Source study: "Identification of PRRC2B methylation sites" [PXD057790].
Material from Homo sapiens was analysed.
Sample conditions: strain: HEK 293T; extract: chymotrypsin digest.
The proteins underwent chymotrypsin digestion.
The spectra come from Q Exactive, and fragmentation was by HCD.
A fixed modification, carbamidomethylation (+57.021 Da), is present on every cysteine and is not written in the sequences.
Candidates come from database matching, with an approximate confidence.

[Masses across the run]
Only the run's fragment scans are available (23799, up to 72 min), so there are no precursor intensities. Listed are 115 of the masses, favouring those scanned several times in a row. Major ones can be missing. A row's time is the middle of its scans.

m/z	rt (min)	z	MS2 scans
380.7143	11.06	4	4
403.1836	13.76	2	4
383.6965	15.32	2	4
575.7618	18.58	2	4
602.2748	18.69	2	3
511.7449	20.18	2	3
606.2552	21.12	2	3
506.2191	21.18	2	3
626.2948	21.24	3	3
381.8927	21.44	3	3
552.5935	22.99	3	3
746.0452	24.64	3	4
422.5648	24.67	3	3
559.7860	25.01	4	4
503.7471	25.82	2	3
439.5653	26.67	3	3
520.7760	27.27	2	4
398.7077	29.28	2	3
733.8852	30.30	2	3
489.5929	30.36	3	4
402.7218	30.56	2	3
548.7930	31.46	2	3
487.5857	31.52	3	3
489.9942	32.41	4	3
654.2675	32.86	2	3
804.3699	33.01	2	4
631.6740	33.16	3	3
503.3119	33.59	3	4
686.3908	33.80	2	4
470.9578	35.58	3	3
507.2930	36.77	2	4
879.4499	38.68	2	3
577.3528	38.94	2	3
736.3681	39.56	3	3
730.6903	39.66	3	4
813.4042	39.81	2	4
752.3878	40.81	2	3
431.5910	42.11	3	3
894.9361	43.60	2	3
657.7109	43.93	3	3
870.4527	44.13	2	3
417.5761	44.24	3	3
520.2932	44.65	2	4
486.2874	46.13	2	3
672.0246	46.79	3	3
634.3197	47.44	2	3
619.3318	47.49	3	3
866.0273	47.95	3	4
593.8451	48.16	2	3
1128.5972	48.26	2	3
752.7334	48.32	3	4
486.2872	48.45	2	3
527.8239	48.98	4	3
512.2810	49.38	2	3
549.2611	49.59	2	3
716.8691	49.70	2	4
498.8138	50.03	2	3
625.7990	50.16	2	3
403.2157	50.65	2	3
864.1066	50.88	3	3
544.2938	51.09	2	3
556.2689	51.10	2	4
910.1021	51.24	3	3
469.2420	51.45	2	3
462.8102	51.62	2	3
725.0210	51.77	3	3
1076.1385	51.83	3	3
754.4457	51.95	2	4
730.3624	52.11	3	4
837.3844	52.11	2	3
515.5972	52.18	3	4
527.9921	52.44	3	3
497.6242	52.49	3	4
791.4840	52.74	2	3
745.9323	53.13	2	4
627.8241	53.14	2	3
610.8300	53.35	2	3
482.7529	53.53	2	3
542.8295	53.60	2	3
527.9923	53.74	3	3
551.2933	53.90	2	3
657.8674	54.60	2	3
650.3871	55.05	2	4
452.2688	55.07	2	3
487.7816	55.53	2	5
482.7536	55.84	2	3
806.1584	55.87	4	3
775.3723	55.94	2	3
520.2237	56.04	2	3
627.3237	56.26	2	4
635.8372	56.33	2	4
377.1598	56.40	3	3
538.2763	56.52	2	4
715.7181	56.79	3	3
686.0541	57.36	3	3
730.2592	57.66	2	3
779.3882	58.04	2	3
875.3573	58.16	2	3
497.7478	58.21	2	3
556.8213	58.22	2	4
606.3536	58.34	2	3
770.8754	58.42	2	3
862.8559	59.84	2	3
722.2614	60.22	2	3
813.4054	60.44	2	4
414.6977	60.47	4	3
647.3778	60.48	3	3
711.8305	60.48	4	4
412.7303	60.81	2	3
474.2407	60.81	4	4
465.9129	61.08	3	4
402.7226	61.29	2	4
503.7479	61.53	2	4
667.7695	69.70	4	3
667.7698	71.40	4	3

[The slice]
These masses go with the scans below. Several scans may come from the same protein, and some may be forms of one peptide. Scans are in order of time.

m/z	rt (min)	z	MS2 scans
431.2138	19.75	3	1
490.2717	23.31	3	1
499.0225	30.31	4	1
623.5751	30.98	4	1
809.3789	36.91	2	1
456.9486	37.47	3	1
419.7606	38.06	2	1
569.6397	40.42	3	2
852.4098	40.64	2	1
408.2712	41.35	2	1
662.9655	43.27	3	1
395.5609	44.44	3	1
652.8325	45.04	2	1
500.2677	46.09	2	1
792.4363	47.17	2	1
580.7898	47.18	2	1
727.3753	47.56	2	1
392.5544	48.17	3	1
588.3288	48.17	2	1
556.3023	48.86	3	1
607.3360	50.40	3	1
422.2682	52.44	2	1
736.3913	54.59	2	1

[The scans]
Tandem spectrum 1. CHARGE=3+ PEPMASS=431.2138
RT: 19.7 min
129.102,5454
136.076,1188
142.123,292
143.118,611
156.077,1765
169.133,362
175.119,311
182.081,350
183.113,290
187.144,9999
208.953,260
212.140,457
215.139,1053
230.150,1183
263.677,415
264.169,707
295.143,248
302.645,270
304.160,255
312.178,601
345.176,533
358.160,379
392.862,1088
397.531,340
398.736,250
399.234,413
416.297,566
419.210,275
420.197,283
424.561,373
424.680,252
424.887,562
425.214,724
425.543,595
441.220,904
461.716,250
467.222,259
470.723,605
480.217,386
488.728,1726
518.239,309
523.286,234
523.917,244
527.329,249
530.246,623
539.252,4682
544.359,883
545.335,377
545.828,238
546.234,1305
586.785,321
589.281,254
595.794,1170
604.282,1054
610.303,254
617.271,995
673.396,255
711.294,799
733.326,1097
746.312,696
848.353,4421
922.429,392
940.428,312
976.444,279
Match: TLTKDEYERH (confidence 99%)
Labelled peaks: y1 156.077 | y2 312.178 | y3 441.220 | y4 604.282 | y4++ 302.645 | y5 733.326 | y6 848.353 | y6++ 424.680 | y7 976.444 | y7++ 488.728 | y8++ 539.252 | y9++ 595.794 | y9+++ 397.531 | b2 215.139 | y5-H2O++ 358.160 | y7-NH3++ 480.217 | y8-H2O++ 530.246 | y9-H2O++ 586.785 | a2 187.144 | precursor-H2O+++ 425.214 | precursor-NH3+++ 425.543 | int. TK-H2O 212.140 | int. TK 230.150 | int. TKD 345.176 | imm Y 136.076

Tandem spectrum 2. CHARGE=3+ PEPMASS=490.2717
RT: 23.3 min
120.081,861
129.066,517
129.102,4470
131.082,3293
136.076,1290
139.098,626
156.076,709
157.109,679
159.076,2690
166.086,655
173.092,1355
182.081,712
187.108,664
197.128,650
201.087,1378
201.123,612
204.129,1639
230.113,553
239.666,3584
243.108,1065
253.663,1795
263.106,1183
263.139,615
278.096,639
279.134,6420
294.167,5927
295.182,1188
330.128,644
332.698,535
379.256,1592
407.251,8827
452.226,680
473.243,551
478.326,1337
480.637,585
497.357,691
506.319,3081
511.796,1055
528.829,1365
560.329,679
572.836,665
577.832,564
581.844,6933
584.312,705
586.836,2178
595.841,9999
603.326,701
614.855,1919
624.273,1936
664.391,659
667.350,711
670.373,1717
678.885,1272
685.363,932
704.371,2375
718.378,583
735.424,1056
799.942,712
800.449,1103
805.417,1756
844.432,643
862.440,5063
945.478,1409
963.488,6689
Match: RHIVTGTTRPAPY (confidence 99%)
Protein: Helicase MOV-10 (MOV10, Q9HCE1)
Labelled peaks: y1 182.081 | y2 279.134 | y5 603.326 | y6 704.371 | y7 805.417 | y8 862.440 | y9 963.488 | b2 294.167 | b3 407.251 | b3++ 204.129 | b4 506.319 | b4++ 253.663 | b6 664.391 | b6++ 332.698 | b9++ 511.796 | b11++ 595.841 | y8-H2O 844.432 | y9-H2O 945.478 | y9-H2O++ 473.243 | b5-H2O++ 295.182 | b11-H2O++ 586.836 | a3 379.256 | a4 478.326 | int. TG-CO 131.082 | int. TG 159.076 | int. VT 201.123 | imm Y 136.076

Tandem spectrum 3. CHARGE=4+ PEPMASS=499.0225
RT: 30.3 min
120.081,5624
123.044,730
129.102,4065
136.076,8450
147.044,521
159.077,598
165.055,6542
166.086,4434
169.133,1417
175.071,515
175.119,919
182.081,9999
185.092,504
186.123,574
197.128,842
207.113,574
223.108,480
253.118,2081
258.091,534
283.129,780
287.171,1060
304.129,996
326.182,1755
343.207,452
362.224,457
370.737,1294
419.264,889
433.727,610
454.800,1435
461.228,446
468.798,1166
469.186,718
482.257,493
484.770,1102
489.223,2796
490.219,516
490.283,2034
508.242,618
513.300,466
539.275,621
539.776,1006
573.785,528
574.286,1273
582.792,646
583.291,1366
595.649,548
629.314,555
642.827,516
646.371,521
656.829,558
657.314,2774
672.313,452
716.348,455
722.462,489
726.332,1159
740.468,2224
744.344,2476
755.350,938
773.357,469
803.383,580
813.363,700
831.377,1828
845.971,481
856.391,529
Match: KVGKVIDPVTGKPCAGTTY at M+2 (confidence 90%)
Protein: Small ribosomal subunit protein uS17m (MRPS17, Q9Y2R5)
Labelled peaks: y1 182.081 | y2 283.129 | b7 740.468 | b7++ 370.737 | b8++ 419.264 | b9++ 468.798 | b7-H2O 722.462 | b7-NH3++ 362.224 | b17-H2O++ 845.971 | int. TGK 287.171 | imm Y 136.076

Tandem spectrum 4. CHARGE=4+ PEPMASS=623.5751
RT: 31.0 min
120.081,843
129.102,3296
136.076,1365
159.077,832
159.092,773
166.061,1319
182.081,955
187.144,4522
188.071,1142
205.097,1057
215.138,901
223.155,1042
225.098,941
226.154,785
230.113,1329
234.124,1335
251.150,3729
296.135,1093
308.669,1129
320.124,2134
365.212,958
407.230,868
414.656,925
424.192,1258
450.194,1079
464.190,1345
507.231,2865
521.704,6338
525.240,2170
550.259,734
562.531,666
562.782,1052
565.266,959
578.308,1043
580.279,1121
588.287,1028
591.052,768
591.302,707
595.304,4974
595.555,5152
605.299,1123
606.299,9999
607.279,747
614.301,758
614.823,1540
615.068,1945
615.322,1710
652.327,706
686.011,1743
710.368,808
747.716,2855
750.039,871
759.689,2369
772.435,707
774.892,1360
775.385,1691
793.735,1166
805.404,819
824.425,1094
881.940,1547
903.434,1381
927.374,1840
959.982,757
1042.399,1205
Match: LHGKHGVDVEVQGPHEARDGQLL (confidence 90%)
Protein: Helicase MOV-10 (MOV10, Q9HCE1)
Labelled peaks: y7 772.435 | y13++ 710.368 | y14++ 774.892 | y15++ 824.425 | y16++ 881.940 | y18++ 959.982 | y19+++ 686.011 | y21+++ 747.716 | y22++++ 595.304 | b2 251.150 | b7++ 365.212 | y12-NH3++ 652.327 | a2 223.155 | y22++++ M+1 595.555

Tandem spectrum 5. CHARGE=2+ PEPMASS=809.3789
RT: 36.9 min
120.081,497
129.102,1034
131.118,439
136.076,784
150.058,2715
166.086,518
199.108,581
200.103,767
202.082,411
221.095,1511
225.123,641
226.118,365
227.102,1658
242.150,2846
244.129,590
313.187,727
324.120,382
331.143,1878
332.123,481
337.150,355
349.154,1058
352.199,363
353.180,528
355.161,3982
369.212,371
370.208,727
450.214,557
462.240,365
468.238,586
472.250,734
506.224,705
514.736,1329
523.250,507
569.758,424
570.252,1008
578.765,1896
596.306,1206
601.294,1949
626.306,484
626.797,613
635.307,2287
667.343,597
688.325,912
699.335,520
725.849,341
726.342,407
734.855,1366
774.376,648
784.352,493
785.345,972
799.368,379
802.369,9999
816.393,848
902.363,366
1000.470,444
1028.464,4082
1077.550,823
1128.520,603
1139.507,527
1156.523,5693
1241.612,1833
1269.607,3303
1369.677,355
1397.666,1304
Match: DRSLESNPEQLQAM (confidence 99%)
Protein: Helicase MOV-10 (MOV10, Q9HCE1)
Labelled peaks: y1 150.058 | y2 221.095 | y3 349.154 | y4 462.240 | y7 816.393 | b4 472.250 | b5 601.294 | b6 688.325 | b7 802.369 | b8++ 450.214 | b9 1028.464 | b9++ 514.736 | b10 1156.523 | b10++ 578.765 | b11 1269.607 | b11++ 635.307 | b12 1397.666 | b12++ 699.335 | b13++ 734.855 | y3-H2O 331.143 | y3-NH3 332.123 | y7-NH3 799.368 | b7-H2O 784.352 | b7-NH3 785.345 | b9-NH3++ 506.224 | b10-NH3 1139.507 | b10-H2O++ 569.758 | b10-NH3++ 570.252 | b11-H2O++ 626.306 | b11-NH3++ 626.797 | b13-H2O++ 725.849 | b13-NH3++ 726.342 | a7 774.376 | a9 1000.470 | a10 1128.520 | a11 1241.612 | a12 1369.677 | int. PE-CO 199.108 | int. QA 200.103 | int. SN 202.082 | int. PE 227.102 | int. QL 242.150 | int. LQA 313.187 | int. PEQ-H2O 337.150 | int. PEQ 355.161 | int. QLQ 370.208 | int. PEQLQ 596.306 | int. PEQLQA 667.343

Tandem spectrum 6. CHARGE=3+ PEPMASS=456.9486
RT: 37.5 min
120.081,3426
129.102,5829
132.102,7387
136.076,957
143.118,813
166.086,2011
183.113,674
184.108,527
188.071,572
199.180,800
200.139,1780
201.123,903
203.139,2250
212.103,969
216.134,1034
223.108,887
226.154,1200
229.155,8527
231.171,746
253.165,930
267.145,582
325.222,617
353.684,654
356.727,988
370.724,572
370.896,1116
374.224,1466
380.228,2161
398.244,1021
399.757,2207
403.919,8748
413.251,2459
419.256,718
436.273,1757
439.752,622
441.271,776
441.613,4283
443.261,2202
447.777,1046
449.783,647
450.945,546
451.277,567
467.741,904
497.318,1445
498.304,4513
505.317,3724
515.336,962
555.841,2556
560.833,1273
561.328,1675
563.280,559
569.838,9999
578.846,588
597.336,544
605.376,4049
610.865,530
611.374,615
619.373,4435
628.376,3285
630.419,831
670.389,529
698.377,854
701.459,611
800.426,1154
Match: IRLDLNRKEVL (confidence 99%)
Protein: Helicase MOV-10 (MOV10, Q9HCE1)
Labelled peaks: y1 132.102 | y2 231.171 | y7++ 436.273 | y10++ 628.376 | y10+++ 419.256 | b4 498.304 | b7++ 441.271 | b8++ 505.317 | b9++ 569.838 | b10++ 619.373 | y6-H2O++ 370.724 | b2-NH3 253.165 | b9-H2O++ 560.833 | b9-NH3++ 561.328 | b10-NH3++ 610.865 | precursor-H2O+++ 450.945 | precursor-NH3+++ 451.277

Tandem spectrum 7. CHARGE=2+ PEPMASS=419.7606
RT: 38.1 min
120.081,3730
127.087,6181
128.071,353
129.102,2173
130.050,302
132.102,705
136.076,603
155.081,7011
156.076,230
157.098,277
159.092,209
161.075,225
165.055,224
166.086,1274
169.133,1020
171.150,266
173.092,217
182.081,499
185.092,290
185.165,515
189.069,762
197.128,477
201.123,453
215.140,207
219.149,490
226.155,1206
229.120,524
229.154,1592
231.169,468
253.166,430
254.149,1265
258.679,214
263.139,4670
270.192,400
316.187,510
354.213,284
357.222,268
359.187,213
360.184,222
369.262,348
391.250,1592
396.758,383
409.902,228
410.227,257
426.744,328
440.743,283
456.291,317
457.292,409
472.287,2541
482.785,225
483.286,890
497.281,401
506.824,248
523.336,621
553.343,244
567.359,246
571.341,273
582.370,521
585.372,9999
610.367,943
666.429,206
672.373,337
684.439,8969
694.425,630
Match: GPVLRSPL (confidence 99%)
Protein: Helicase MOV-10 (MOV10, Q9HCE1)
Labelled peaks: y1 132.102 | y2 229.154 | y3 316.187 | y4 472.287 | y5 585.372 | y6 684.439 | y7++ 391.250 | b2 155.081 | b3 254.149 | b5 523.336 | b6 610.367 | b7++ 354.213 | y5-H2O 567.359 | y6-H2O 666.429 | b5-H2O++ 253.166 | a2 127.087 | a3 226.155 | a6 582.370 | int. SP-CO 157.098 | int. PV-CO 169.133 | int. SP 185.092 | int. PV 197.128 | int. LR 270.192 | int. LRS 357.222 | int. VLR 369.262 | int. VLRS 456.291 | int. PVLRS 553.343

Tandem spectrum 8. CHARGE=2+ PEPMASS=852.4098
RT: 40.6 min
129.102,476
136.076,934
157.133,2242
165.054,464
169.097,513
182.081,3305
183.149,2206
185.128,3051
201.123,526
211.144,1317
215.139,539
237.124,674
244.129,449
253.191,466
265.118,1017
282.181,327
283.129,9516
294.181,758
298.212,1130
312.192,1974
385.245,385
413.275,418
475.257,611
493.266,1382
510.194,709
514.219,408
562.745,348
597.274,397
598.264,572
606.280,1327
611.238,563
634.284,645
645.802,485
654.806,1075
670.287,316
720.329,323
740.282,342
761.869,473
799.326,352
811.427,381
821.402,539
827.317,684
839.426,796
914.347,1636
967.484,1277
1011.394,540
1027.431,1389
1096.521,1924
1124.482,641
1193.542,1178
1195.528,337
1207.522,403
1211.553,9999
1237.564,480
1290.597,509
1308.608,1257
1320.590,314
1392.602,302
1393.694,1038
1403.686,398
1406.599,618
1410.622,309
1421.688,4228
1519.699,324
Match: ALLSSETHQEDPITY (confidence 99%)
Protein: Helicase MOV-10 (MOV10, Q9HCE1)
Labelled peaks: y1 182.081 | y2 283.129 | y4 493.266 | y12 1406.599 | y13 1519.699 | b2 185.128 | b3 298.212 | b4 385.245 | b8 839.426 | b9 967.484 | b10 1096.521 | b11 1211.553 | b11++ 606.280 | b12 1308.608 | b12++ 654.806 | b13 1421.688 | b14++ 761.869 | y2-H2O 265.118 | y4-H2O 475.257 | b11-H2O 1193.542 | b11-H2O++ 597.274 | b12-H2O 1290.597 | b12-H2O++ 645.802 | b13-H2O 1403.686 | a2 157.133 | a8 811.427 | a13 1393.694 | int. PI-CO 183.149 | int. LS 201.123 | int. PI 211.144 | int. IT 215.139 | int. PIT-H2O 294.181 | int. PIT 312.192 | int. HQED 510.194 | imm Y 136.076

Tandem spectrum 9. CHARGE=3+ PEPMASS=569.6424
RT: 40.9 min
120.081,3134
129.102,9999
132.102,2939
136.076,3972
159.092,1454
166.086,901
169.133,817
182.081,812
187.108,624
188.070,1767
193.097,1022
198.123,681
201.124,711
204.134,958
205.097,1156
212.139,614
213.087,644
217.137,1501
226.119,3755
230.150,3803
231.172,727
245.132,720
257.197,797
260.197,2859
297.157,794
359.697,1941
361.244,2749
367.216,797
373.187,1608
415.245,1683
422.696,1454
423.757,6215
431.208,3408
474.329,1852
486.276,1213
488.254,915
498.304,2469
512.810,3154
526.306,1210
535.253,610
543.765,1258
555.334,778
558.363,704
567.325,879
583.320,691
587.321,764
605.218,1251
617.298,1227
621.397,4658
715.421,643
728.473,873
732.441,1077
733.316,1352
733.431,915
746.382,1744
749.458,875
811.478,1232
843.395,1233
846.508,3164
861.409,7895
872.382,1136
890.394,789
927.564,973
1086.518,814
Match: KKGPDGYDPQFITKL (confidence 99%)
Protein: Helicase MOV-10 (MOV10, Q9HCE1)
Labelled peaks: y1 132.102 | y2 260.197 | y3 361.244 | y4 474.329 | y5 621.397 | y6 749.458 | y7 846.508 | y7++ 423.757 | b2 257.197 | b2++ 129.102 | b6 583.320 | b7 746.382 | b8 861.409 | b8++ 431.208 | b10 1086.518 | b10++ 543.765 | b11++ 617.298 | y7-NH3++ 415.245 | b8-H2O 843.395 | b8-NH3++ 422.696 | b10-NH3++ 535.253 | int. PQ-CO 198.123 | int. TK-H2O 212.139 | int. PD 213.087 | int. PQ 226.119 | int. TK 230.150 | int. PQF 373.187 | int. PQFIT 587.321 | imm F 120.081 | imm Y 136.076

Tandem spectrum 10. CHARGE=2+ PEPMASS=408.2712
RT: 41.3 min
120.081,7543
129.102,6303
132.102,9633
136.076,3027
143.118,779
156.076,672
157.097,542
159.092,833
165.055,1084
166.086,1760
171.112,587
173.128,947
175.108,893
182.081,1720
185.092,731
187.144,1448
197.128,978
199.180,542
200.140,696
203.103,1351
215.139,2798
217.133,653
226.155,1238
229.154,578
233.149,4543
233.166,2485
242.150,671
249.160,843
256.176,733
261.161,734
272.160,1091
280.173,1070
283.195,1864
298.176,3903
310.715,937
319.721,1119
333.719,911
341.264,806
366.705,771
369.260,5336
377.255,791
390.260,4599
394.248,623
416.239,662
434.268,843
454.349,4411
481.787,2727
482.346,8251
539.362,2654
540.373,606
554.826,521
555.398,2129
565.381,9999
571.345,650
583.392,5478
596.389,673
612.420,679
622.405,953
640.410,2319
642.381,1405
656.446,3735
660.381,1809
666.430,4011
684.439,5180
Match: RVLITTL (confidence 90%)
Protein: Helicase MOV-10 (MOV10, Q9HCE1)
Labelled peaks: y1 132.102 | y2 233.149 | b2 256.176 | b3 369.260 | b4 482.346 | b5 583.392 | b6 684.439 | y2-H2O 215.139 | b4-NH3++ 233.166 | b5-H2O 565.381 | b5-H2O++ 283.195 | b6-H2O 666.430 | b6-H2O++ 333.719 | a3 341.264 | a4 454.349 | a5 555.398 | a6 656.446 | int. TT-CO 175.108 | int. TT-H2O 185.092 | int. TT 203.103

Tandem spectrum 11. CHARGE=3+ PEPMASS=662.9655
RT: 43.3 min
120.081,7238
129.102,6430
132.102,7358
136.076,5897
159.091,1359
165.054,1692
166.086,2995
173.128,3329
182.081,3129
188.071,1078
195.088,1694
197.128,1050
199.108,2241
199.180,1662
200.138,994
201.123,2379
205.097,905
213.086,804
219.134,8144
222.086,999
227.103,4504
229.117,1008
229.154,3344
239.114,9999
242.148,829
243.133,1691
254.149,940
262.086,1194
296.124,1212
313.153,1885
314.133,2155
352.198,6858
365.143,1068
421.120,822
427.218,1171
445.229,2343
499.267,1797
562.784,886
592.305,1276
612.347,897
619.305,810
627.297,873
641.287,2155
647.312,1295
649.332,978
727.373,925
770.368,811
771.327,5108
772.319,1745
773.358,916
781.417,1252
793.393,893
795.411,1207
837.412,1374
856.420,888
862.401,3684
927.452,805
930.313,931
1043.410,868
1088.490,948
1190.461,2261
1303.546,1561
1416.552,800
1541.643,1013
Match: THIFIDEAGHCMEPESL at M+1 (confidence 99%)
Protein: Helicase MOV-10 (MOV10, Q9HCE1)
Labelled peaks: y1 132.102 | y2 219.134 | y4 445.229 | b2 239.114 | b3 352.198 | b4 499.267 | b5 612.347 | b6 727.373 | b7 856.420 | b8 927.452 | b11++ 641.287 | b13 1541.643 | b13++ 771.327 | y2-H2O 201.123 | y4-H2O 427.218 | int. GH 195.088 | int. EP-CO 199.108 | int. EP 227.103 | int. ID 229.117 | int. PES-H2O 296.124 | int. PES 314.133 | int. CME 421.120 | imm F 120.081

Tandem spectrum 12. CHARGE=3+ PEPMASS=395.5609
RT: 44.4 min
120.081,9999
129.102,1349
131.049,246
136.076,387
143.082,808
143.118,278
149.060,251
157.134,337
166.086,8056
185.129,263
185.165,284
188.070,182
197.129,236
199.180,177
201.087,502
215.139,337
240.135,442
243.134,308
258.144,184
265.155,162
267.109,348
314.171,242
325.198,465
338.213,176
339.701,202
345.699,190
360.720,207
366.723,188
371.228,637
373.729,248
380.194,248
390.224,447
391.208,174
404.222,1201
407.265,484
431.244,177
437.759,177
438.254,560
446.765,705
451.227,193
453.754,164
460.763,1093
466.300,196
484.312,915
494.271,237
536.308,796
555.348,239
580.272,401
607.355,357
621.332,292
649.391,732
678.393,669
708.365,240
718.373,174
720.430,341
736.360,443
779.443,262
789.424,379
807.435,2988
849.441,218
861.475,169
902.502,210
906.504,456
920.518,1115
Match: VKHELAEIVF (confidence 99%)
Protein: Small ribosomal subunit protein uS17m (MRPS17, Q9Y2R5)
Labelled peaks: y1 166.086 | y2 265.155 | b4 494.271 | b5 607.355 | b6 678.393 | b6++ 339.701 | b7 807.435 | b7++ 404.222 | b8 920.518 | b8++ 460.763 | b7-H2O 789.424 | b8-H2O 902.502 | a7 779.443 | int. LA-CO 157.134 | int. LA 185.129 | int. AE 201.087 | int. EL-CO 215.139 | int. EL 243.134 | int. HE 267.109 | int. ELA 314.171 | int. HEL 380.194 | int. HELA 451.227 | imm F 120.081

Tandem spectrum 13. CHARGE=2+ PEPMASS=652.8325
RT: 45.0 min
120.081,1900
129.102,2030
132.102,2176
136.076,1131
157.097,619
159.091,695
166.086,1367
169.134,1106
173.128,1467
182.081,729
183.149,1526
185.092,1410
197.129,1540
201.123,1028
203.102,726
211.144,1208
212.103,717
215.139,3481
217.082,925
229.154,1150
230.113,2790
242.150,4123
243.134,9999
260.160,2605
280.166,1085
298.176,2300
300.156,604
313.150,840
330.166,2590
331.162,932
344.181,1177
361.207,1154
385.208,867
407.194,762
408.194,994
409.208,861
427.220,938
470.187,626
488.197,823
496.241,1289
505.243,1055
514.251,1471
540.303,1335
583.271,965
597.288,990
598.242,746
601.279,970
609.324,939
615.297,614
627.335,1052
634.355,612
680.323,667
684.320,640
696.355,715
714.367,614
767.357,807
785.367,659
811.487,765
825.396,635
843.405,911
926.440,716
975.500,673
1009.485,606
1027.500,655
Match: LESPLSSETTQL (confidence 99%)
Protein: Small ribosomal subunit protein uS17m (MRPS17, Q9Y2R5)
Labelled peaks: y1 132.102 | y2 260.160 | y3 361.207 | y9 975.500 | b2 243.134 | b3 330.166 | b4 427.220 | b5 540.303 | b6 627.335 | b7 714.367 | b8 843.405 | y2-H2O 242.150 | y3-NH3 344.181 | b4-H2O 409.208 | b6-H2O 609.324 | b7-H2O 696.355 | b8-H2O 825.396 | b9-H2O 926.440 | b10-H2O 1027.500 | a2 215.139 | int. SPL-H2O 280.166 | int. SPL 298.176 | int. TTQ-H2O 313.150 | int. TTQ 331.162 | int. SPLS 385.208 | int. PLSSE 514.251 | int. PLSSET 615.297

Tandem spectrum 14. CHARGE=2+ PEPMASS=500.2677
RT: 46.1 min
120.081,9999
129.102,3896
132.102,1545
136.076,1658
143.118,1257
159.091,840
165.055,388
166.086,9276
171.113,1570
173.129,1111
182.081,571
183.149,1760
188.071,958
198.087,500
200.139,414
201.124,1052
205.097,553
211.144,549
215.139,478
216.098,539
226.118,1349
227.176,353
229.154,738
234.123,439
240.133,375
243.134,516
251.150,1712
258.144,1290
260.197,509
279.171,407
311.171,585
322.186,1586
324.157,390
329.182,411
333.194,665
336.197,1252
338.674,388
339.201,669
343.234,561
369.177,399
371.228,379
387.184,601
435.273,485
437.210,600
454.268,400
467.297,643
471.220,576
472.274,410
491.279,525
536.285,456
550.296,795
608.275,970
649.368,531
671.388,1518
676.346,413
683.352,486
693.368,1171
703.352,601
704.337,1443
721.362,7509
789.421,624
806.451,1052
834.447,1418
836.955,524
Match: IHALDNGLF (confidence 99%)
Protein: Protein FRG1 (FRG1, Q14331)
Labelled peaks: y1 166.086 | y2 279.171 | b2 251.150 | b3 322.186 | b4 435.273 | b5 550.296 | b7 721.362 | b8 834.447 | b6-NH3++ 324.157 | b7-H2O 703.352 | b7-NH3 704.337 | a7 693.368 | a8 806.451 | int. GL-CO 143.118 | int. GL 171.113 | imm F 120.081

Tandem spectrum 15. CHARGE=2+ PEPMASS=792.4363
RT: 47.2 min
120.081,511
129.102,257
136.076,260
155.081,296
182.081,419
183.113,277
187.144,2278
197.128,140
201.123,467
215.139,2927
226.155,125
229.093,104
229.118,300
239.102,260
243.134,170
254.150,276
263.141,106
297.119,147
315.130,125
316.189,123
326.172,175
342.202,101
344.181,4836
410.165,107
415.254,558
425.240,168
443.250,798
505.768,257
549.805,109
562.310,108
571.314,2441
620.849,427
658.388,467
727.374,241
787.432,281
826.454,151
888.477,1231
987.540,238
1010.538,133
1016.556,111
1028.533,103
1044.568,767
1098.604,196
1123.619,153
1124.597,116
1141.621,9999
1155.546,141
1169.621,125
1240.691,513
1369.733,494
Match: TLEVPGVTESRPSVL (confidence 99%)
Protein: Helicase MOV-10 (MOV10, Q9HCE1)
Labelled peaks: y4 415.254 | y6 658.388 | y7 787.432 | y8 888.477 | y9 987.540 | y10 1044.568 | y11 1141.621 | y11++ 571.314 | y12 1240.691 | y12++ 620.849 | y13 1369.733 | b2 215.139 | b3 344.181 | b4 443.250 | b11 1169.621 | y11-H2O 1123.619 | y11-NH3 1124.597 | y11-H2O++ 562.310 | b2-H2O 197.128 | b3-H2O 326.172 | b4-H2O 425.240 | a2 187.144 | a3 316.189 | int. PG 155.081 | int. VT-H2O 183.113 | int. VT 201.123 | int. EV 229.118 | int. LE 243.134 | int. VPG 254.150 | int. LEV 342.202

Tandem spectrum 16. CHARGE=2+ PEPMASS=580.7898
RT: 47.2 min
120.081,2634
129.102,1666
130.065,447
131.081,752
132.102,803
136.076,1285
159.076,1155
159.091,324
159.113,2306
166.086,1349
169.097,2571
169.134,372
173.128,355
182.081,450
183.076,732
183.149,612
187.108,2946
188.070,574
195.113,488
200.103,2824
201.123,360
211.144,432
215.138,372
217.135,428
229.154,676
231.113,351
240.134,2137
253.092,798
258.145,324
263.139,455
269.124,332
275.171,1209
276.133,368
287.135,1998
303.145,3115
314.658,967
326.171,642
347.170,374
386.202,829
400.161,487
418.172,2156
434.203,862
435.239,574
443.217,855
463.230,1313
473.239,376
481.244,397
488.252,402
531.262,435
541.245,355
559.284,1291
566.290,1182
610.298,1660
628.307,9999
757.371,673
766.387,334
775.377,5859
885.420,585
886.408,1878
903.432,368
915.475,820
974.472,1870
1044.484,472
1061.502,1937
Match: VSAQFPIDHF (confidence 99%)
Protein: Helicase MOV-10 (MOV10, Q9HCE1)
Labelled peaks: y1 166.086 | y2 303.145 | y3 418.172 | y5 628.307 | y5++ 314.658 | y6 775.377 | y7 903.432 | y8 974.472 | y9 1061.502 | b2 187.108 | b3 258.145 | b4 386.202 | y3-H2O 400.161 | y5-H2O 610.298 | y6-H2O 757.371 | y7-H2O 885.420 | y7-NH3 886.408 | y7-H2O++ 443.217 | y9-NH3 1044.484 | b2-H2O 169.097 | b3-H2O 240.134 | a2 159.113 | int. SA-CO 131.081 | int. SA 159.076 | int. PI-CO 183.149 | int. AQ 200.103 | int. PI 211.144 | int. DH 253.092 | int. SAQ-H2O 269.124 | int. QF 276.133 | int. SAQ 287.135 | int. PID 326.171 | int. AQF 347.170 | int. SAQF 434.203 | int. PIDH 463.230 | int. FPID 473.239 | imm F 120.081

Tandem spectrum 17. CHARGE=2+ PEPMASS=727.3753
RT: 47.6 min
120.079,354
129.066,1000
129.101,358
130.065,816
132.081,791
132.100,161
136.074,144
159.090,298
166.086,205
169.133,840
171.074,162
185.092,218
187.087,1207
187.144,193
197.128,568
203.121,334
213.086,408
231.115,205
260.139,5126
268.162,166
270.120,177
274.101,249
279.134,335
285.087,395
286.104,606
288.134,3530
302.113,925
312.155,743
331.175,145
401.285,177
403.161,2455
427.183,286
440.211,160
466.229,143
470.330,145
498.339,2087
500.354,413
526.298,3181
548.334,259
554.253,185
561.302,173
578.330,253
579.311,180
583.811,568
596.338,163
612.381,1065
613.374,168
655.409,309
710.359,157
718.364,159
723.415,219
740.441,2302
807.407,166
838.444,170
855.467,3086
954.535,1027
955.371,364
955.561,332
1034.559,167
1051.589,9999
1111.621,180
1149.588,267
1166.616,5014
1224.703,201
Match: TWDPVDQNPRLL (confidence 99%)
Protein: Helicase MOV-10 (MOV10, Q9HCE1)
Labelled peaks: y1 132.100 | y3 401.285 | y4 498.339 | y5 612.381 | y6 740.441 | y7 855.467 | y8 954.535 | y9 1051.589 | y9++ 526.298 | y10 1166.616 | y10++ 583.811 | b2 288.134 | b3 403.161 | y6-NH3 723.415 | y7-NH3 838.444 | y9-NH3 1034.559 | y10-NH3 1149.588 | b2-H2O 270.120 | a2 260.139 | precursor-H2O++ 718.364 | int. PV-CO 169.133 | int. DP-CO 185.092 | int. PV 197.128 | int. DP 213.086 | int. WD 302.113 | int. DPV 312.155 | int. DPVD 427.183 | int. PVDQ 440.211 | int. PVDQN 554.253 | imm W 159.090

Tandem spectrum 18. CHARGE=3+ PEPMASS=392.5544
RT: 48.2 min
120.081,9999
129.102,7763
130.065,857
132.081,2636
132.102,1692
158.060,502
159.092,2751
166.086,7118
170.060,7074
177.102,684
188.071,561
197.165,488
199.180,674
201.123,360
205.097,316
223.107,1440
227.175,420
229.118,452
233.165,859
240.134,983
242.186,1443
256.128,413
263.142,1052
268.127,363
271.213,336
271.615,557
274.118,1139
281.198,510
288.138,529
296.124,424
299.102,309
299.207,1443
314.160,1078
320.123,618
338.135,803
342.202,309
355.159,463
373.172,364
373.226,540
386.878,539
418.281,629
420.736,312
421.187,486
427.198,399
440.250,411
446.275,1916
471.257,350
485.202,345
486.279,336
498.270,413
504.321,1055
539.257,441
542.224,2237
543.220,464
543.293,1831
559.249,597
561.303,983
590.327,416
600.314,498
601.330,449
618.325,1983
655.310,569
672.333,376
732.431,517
Match: WEKDIIKML (confidence 99%)
Protein: Large ribosomal subunit protein uL30m (MRPL30, Q8TCC3)
Labelled peaks: y1 132.102 | y2 263.142 | y4 504.321 | y6 732.431 | b4 559.249 | b5 672.333 | y3-H2O 373.226 | y8-H2O++ 486.279 | b3-NH3 427.198 | b4-NH3 542.224 | b4-NH3++ 271.615 | b5-NH3 655.310 | precursor-NH3+++ 386.878 | imm W 159.092

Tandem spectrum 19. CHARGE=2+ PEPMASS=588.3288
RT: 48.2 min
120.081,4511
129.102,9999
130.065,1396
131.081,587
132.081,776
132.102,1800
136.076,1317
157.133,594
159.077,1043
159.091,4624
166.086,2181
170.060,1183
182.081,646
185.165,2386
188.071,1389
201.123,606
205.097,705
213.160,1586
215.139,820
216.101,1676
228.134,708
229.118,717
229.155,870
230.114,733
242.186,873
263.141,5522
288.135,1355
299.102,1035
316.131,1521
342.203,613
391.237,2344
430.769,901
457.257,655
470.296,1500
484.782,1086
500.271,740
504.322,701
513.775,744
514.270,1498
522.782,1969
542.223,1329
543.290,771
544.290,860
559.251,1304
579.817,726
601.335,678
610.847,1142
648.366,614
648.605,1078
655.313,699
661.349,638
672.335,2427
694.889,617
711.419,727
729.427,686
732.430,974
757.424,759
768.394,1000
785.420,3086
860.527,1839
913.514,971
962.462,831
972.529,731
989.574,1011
Same neutral mass as scan 18, at another charge and at about the same time. The peaks in common include scan 18's b4, b5, y1, y2, y4 and y6.
Match: WEKDIIKML (confidence 99%)
Protein: Large ribosomal subunit protein uL30m (MRPL30, Q8TCC3)
Labelled peaks: y1 132.102 | y2 263.141 | y3 391.237 | y4 504.322 | y6 732.430 | y7 860.527 | y7++ 430.769 | y8 989.574 | b2 316.131 | b4 559.251 | b5 672.335 | b6 785.420 | b7 913.514 | b7++ 457.257 | b8++ 522.782 | b4-NH3 542.223 | b5-NH3 655.313 | b6-NH3 768.394 | b8-H2O++ 513.775 | b8-NH3++ 514.270 | a2 288.135 | a6 757.424 | precursor-NH3++ 579.817 | int. DI-CO 201.123 | int. DI 229.118 | int. IK 242.186 | int. DII 342.203 | int. KDII 470.296 | imm W 159.091

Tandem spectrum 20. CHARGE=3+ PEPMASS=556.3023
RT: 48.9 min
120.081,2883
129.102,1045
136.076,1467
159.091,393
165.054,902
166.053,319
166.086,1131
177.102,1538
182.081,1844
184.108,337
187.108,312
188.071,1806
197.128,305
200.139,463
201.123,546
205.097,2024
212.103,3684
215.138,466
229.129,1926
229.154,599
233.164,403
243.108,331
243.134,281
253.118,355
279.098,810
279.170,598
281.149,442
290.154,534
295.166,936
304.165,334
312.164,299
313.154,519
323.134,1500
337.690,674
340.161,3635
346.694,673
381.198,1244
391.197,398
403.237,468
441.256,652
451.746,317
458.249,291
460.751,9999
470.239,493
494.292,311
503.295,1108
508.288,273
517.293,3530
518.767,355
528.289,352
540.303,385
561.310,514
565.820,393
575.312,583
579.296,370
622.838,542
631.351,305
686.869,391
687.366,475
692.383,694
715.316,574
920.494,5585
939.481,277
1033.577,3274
Match: RSHPTILDIPNQLY (confidence 99%)
Protein: Helicase MOV-10 (MOV10, Q9HCE1)
Labelled peaks: y1 182.081 | y2 295.166 | b3 381.198 | b5 579.296 | b5++ 290.154 | b6 692.383 | b6++ 346.694 | b7++ 403.237 | b8 920.494 | b8++ 460.751 | b9 1033.577 | b9++ 517.293 | b10++ 565.820 | b11++ 622.838 | b12++ 686.869 | b5-H2O++ 281.149 | b6-H2O++ 337.690 | b8-H2O++ 451.746 | b9-H2O++ 508.288 | int. PN-CO 184.108 | int. TI-H2O 197.128 | int. PN 212.103 | int. TI 215.138 | int. NQ 243.108 | int. PNQ 340.161 | int. PTILD 540.303 | imm Y 136.076 | b12++ M+1 687.366

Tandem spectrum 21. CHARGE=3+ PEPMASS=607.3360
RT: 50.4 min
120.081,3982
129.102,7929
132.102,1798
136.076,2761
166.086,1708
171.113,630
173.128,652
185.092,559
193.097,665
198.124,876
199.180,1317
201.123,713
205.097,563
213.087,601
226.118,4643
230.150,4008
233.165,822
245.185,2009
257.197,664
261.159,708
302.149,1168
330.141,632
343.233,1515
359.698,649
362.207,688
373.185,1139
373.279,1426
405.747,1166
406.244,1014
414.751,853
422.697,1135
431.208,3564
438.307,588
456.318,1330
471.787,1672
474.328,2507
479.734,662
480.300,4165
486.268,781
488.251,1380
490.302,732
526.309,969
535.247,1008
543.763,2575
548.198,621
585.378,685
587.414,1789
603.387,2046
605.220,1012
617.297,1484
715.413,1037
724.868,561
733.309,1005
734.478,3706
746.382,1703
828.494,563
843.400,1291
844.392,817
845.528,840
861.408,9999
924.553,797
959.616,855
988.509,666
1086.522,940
Against scan 9, this peptide measures about 113.08 Da heavier. The peaks in common include that scan's b2++, b7, b8, b8++, b10, b10++, b11++ and y1. Moved by the same mass, divided by the ion's charge: that scan's y2 to 373.279 (y3 here), y3 to 474.328 (y4 here), y4 to 587.414 (y5 here), y5 to 734.478 (y6 here), y7++ to 480.300 (y8++ here).
Match: KKGPDGYDPQFITKLL (confidence 99%)
Protein: Helicase MOV-10 (MOV10, Q9HCE1)
Labelled peaks: y1 132.102 | y2 245.185 | y3 373.279 | y4 474.328 | y5 587.414 | y6 734.478 | y8++ 480.300 | b2 257.197 | b2++ 129.102 | b7 746.382 | b8 861.408 | b8++ 431.208 | b9++ 479.734 | b10 1086.522 | b10++ 543.763 | b11++ 617.297 | y4-H2O 456.318 | y8-NH3++ 471.787 | b8-H2O 843.400 | b8-NH3++ 422.697 | b10-NH3++ 535.247 | int. PD-CO 185.092 | int. PQ-CO 198.124 | int. PD 213.087 | int. PQ 226.118 | int. TK 230.150 | int. FI-CO 233.165 | int. FI 261.159 | int. ITK 343.233 | int. FIT 362.207 | int. PQF 373.185 | int. PQFI 486.268 | int. FITK 490.302 | int. PDGYD 548.198 | int. PQFITK 715.413 | imm F 120.081 | imm Y 136.076

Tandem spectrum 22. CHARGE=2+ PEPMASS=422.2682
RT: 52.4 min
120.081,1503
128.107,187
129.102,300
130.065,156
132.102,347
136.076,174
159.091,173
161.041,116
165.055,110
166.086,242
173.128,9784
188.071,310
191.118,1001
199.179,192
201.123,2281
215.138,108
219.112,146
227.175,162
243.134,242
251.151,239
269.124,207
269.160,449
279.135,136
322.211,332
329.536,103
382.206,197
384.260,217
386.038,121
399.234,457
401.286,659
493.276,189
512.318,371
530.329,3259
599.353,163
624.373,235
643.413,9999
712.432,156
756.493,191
Match: SLLERLL (confidence 95%)
Protein: Helicase MOV-10 (MOV10, Q9HCE1) (or a close relative)
Labelled peaks: y1 132.102 | y3 401.286 | y4 530.329 | y5 643.413 | y5++ 322.211 | y6 756.493 | b2 201.123 | b5 599.353 | b6 712.432 | y2-H2O 227.175 | y3-NH3 384.260 | y4-H2O 512.318 | a2 173.128 | int. LE-CO 215.138 | int. LE 243.134 | int. LER 399.234

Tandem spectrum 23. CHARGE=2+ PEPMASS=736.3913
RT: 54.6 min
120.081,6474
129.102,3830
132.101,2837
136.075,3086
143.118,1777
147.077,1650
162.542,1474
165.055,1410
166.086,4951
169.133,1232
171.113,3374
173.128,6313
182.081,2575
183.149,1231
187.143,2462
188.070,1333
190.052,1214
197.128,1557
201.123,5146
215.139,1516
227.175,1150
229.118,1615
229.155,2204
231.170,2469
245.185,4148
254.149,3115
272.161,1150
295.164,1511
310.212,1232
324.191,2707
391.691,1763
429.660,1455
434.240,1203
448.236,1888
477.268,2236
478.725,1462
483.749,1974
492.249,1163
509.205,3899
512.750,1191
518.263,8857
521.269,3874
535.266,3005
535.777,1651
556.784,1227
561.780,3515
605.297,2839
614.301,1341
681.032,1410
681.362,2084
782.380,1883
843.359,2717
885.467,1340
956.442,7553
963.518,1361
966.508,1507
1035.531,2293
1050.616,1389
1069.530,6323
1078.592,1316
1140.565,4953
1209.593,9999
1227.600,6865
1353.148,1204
Match: SSPGQRDDLIASIL (confidence 90%)
Protein: 1-phosphatidylinositol 4,5-bisphosphate phosphodiesterase beta-3 (PLCB3, Q01970)
Labelled peaks: y1 132.101 | y2 245.185 | b8 843.359 | b9 956.442 | b9++ 478.725 | b10 1069.530 | b10++ 535.266 | b11 1140.565 | b12 1227.600 | b12++ 614.301 | y2-H2O 227.175 | b11-H2O++ 561.780 | b12-H2O 1209.593 | b12-H2O++ 605.297 | a2 147.077 | int. IAS-H2O 254.149 | int. IAS 272.161

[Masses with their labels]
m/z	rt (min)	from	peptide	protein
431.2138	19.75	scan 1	TLTKDEYERH	-
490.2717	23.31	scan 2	RHIVTGTTRPAPY	MOV10
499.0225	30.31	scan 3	KVGKVIDPVTGKPCAGTTY at M+2	MRPS17
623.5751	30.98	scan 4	LHGKHGVDVEVQGPHEARDGQLL	MOV10
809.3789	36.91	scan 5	DRSLESNPEQLQAM	MOV10
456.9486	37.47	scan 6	IRLDLNRKEVL	MOV10
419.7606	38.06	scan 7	GPVLRSPL	MOV10
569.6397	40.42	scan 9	KKGPDGYDPQFITKL	MOV10
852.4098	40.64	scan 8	ALLSSETHQEDPITY	MOV10
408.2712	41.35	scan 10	RVLITTL	MOV10
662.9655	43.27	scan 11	THIFIDEAGHCMEPESL at M+1	MOV10
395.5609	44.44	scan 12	VKHELAEIVF	MRPS17
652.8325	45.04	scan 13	LESPLSSETTQL	MRPS17
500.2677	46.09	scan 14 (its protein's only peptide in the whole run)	IHALDNGLF	FRG1 (rests on one peptide)
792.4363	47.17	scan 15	TLEVPGVTESRPSVL	MOV10
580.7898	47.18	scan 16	VSAQFPIDHF	MOV10
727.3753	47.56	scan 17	TWDPVDQNPRLL	MOV10
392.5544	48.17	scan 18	WEKDIIKML	MRPL30
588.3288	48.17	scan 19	WEKDIIKML	MRPL30
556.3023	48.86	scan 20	RSHPTILDIPNQLY	MOV10
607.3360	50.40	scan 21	KKGPDGYDPQFITKLL	MOV10
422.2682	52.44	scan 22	SLLERLL	MOV10 (or a close relative)
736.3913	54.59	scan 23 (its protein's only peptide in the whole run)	SSPGQRDDLIASIL	PLCB3 (rests on one peptide)

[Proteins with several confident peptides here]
- Scans 2, 4, 5, 6, 7, 8, 9, 10, 11, 15, 16, 17, 20, 21 and 22: 15 peptides of Helicase MOV-10 (MOV10, Q9HCE1). These scans cover residues 118-151, 366-392, 399-413, 494-520, 617-623, 630-656, 685-692, 701-707, 714-729 and 733-746 of its 1003 residues. 1 of the peptides could also come from a close relative.
- Scans 3, 12 and 13: 3 peptides of Small ribosomal subunit protein uS17m (MRPS17, Q9Y2R5). These scans cover residues 77-117 of its 130 residues.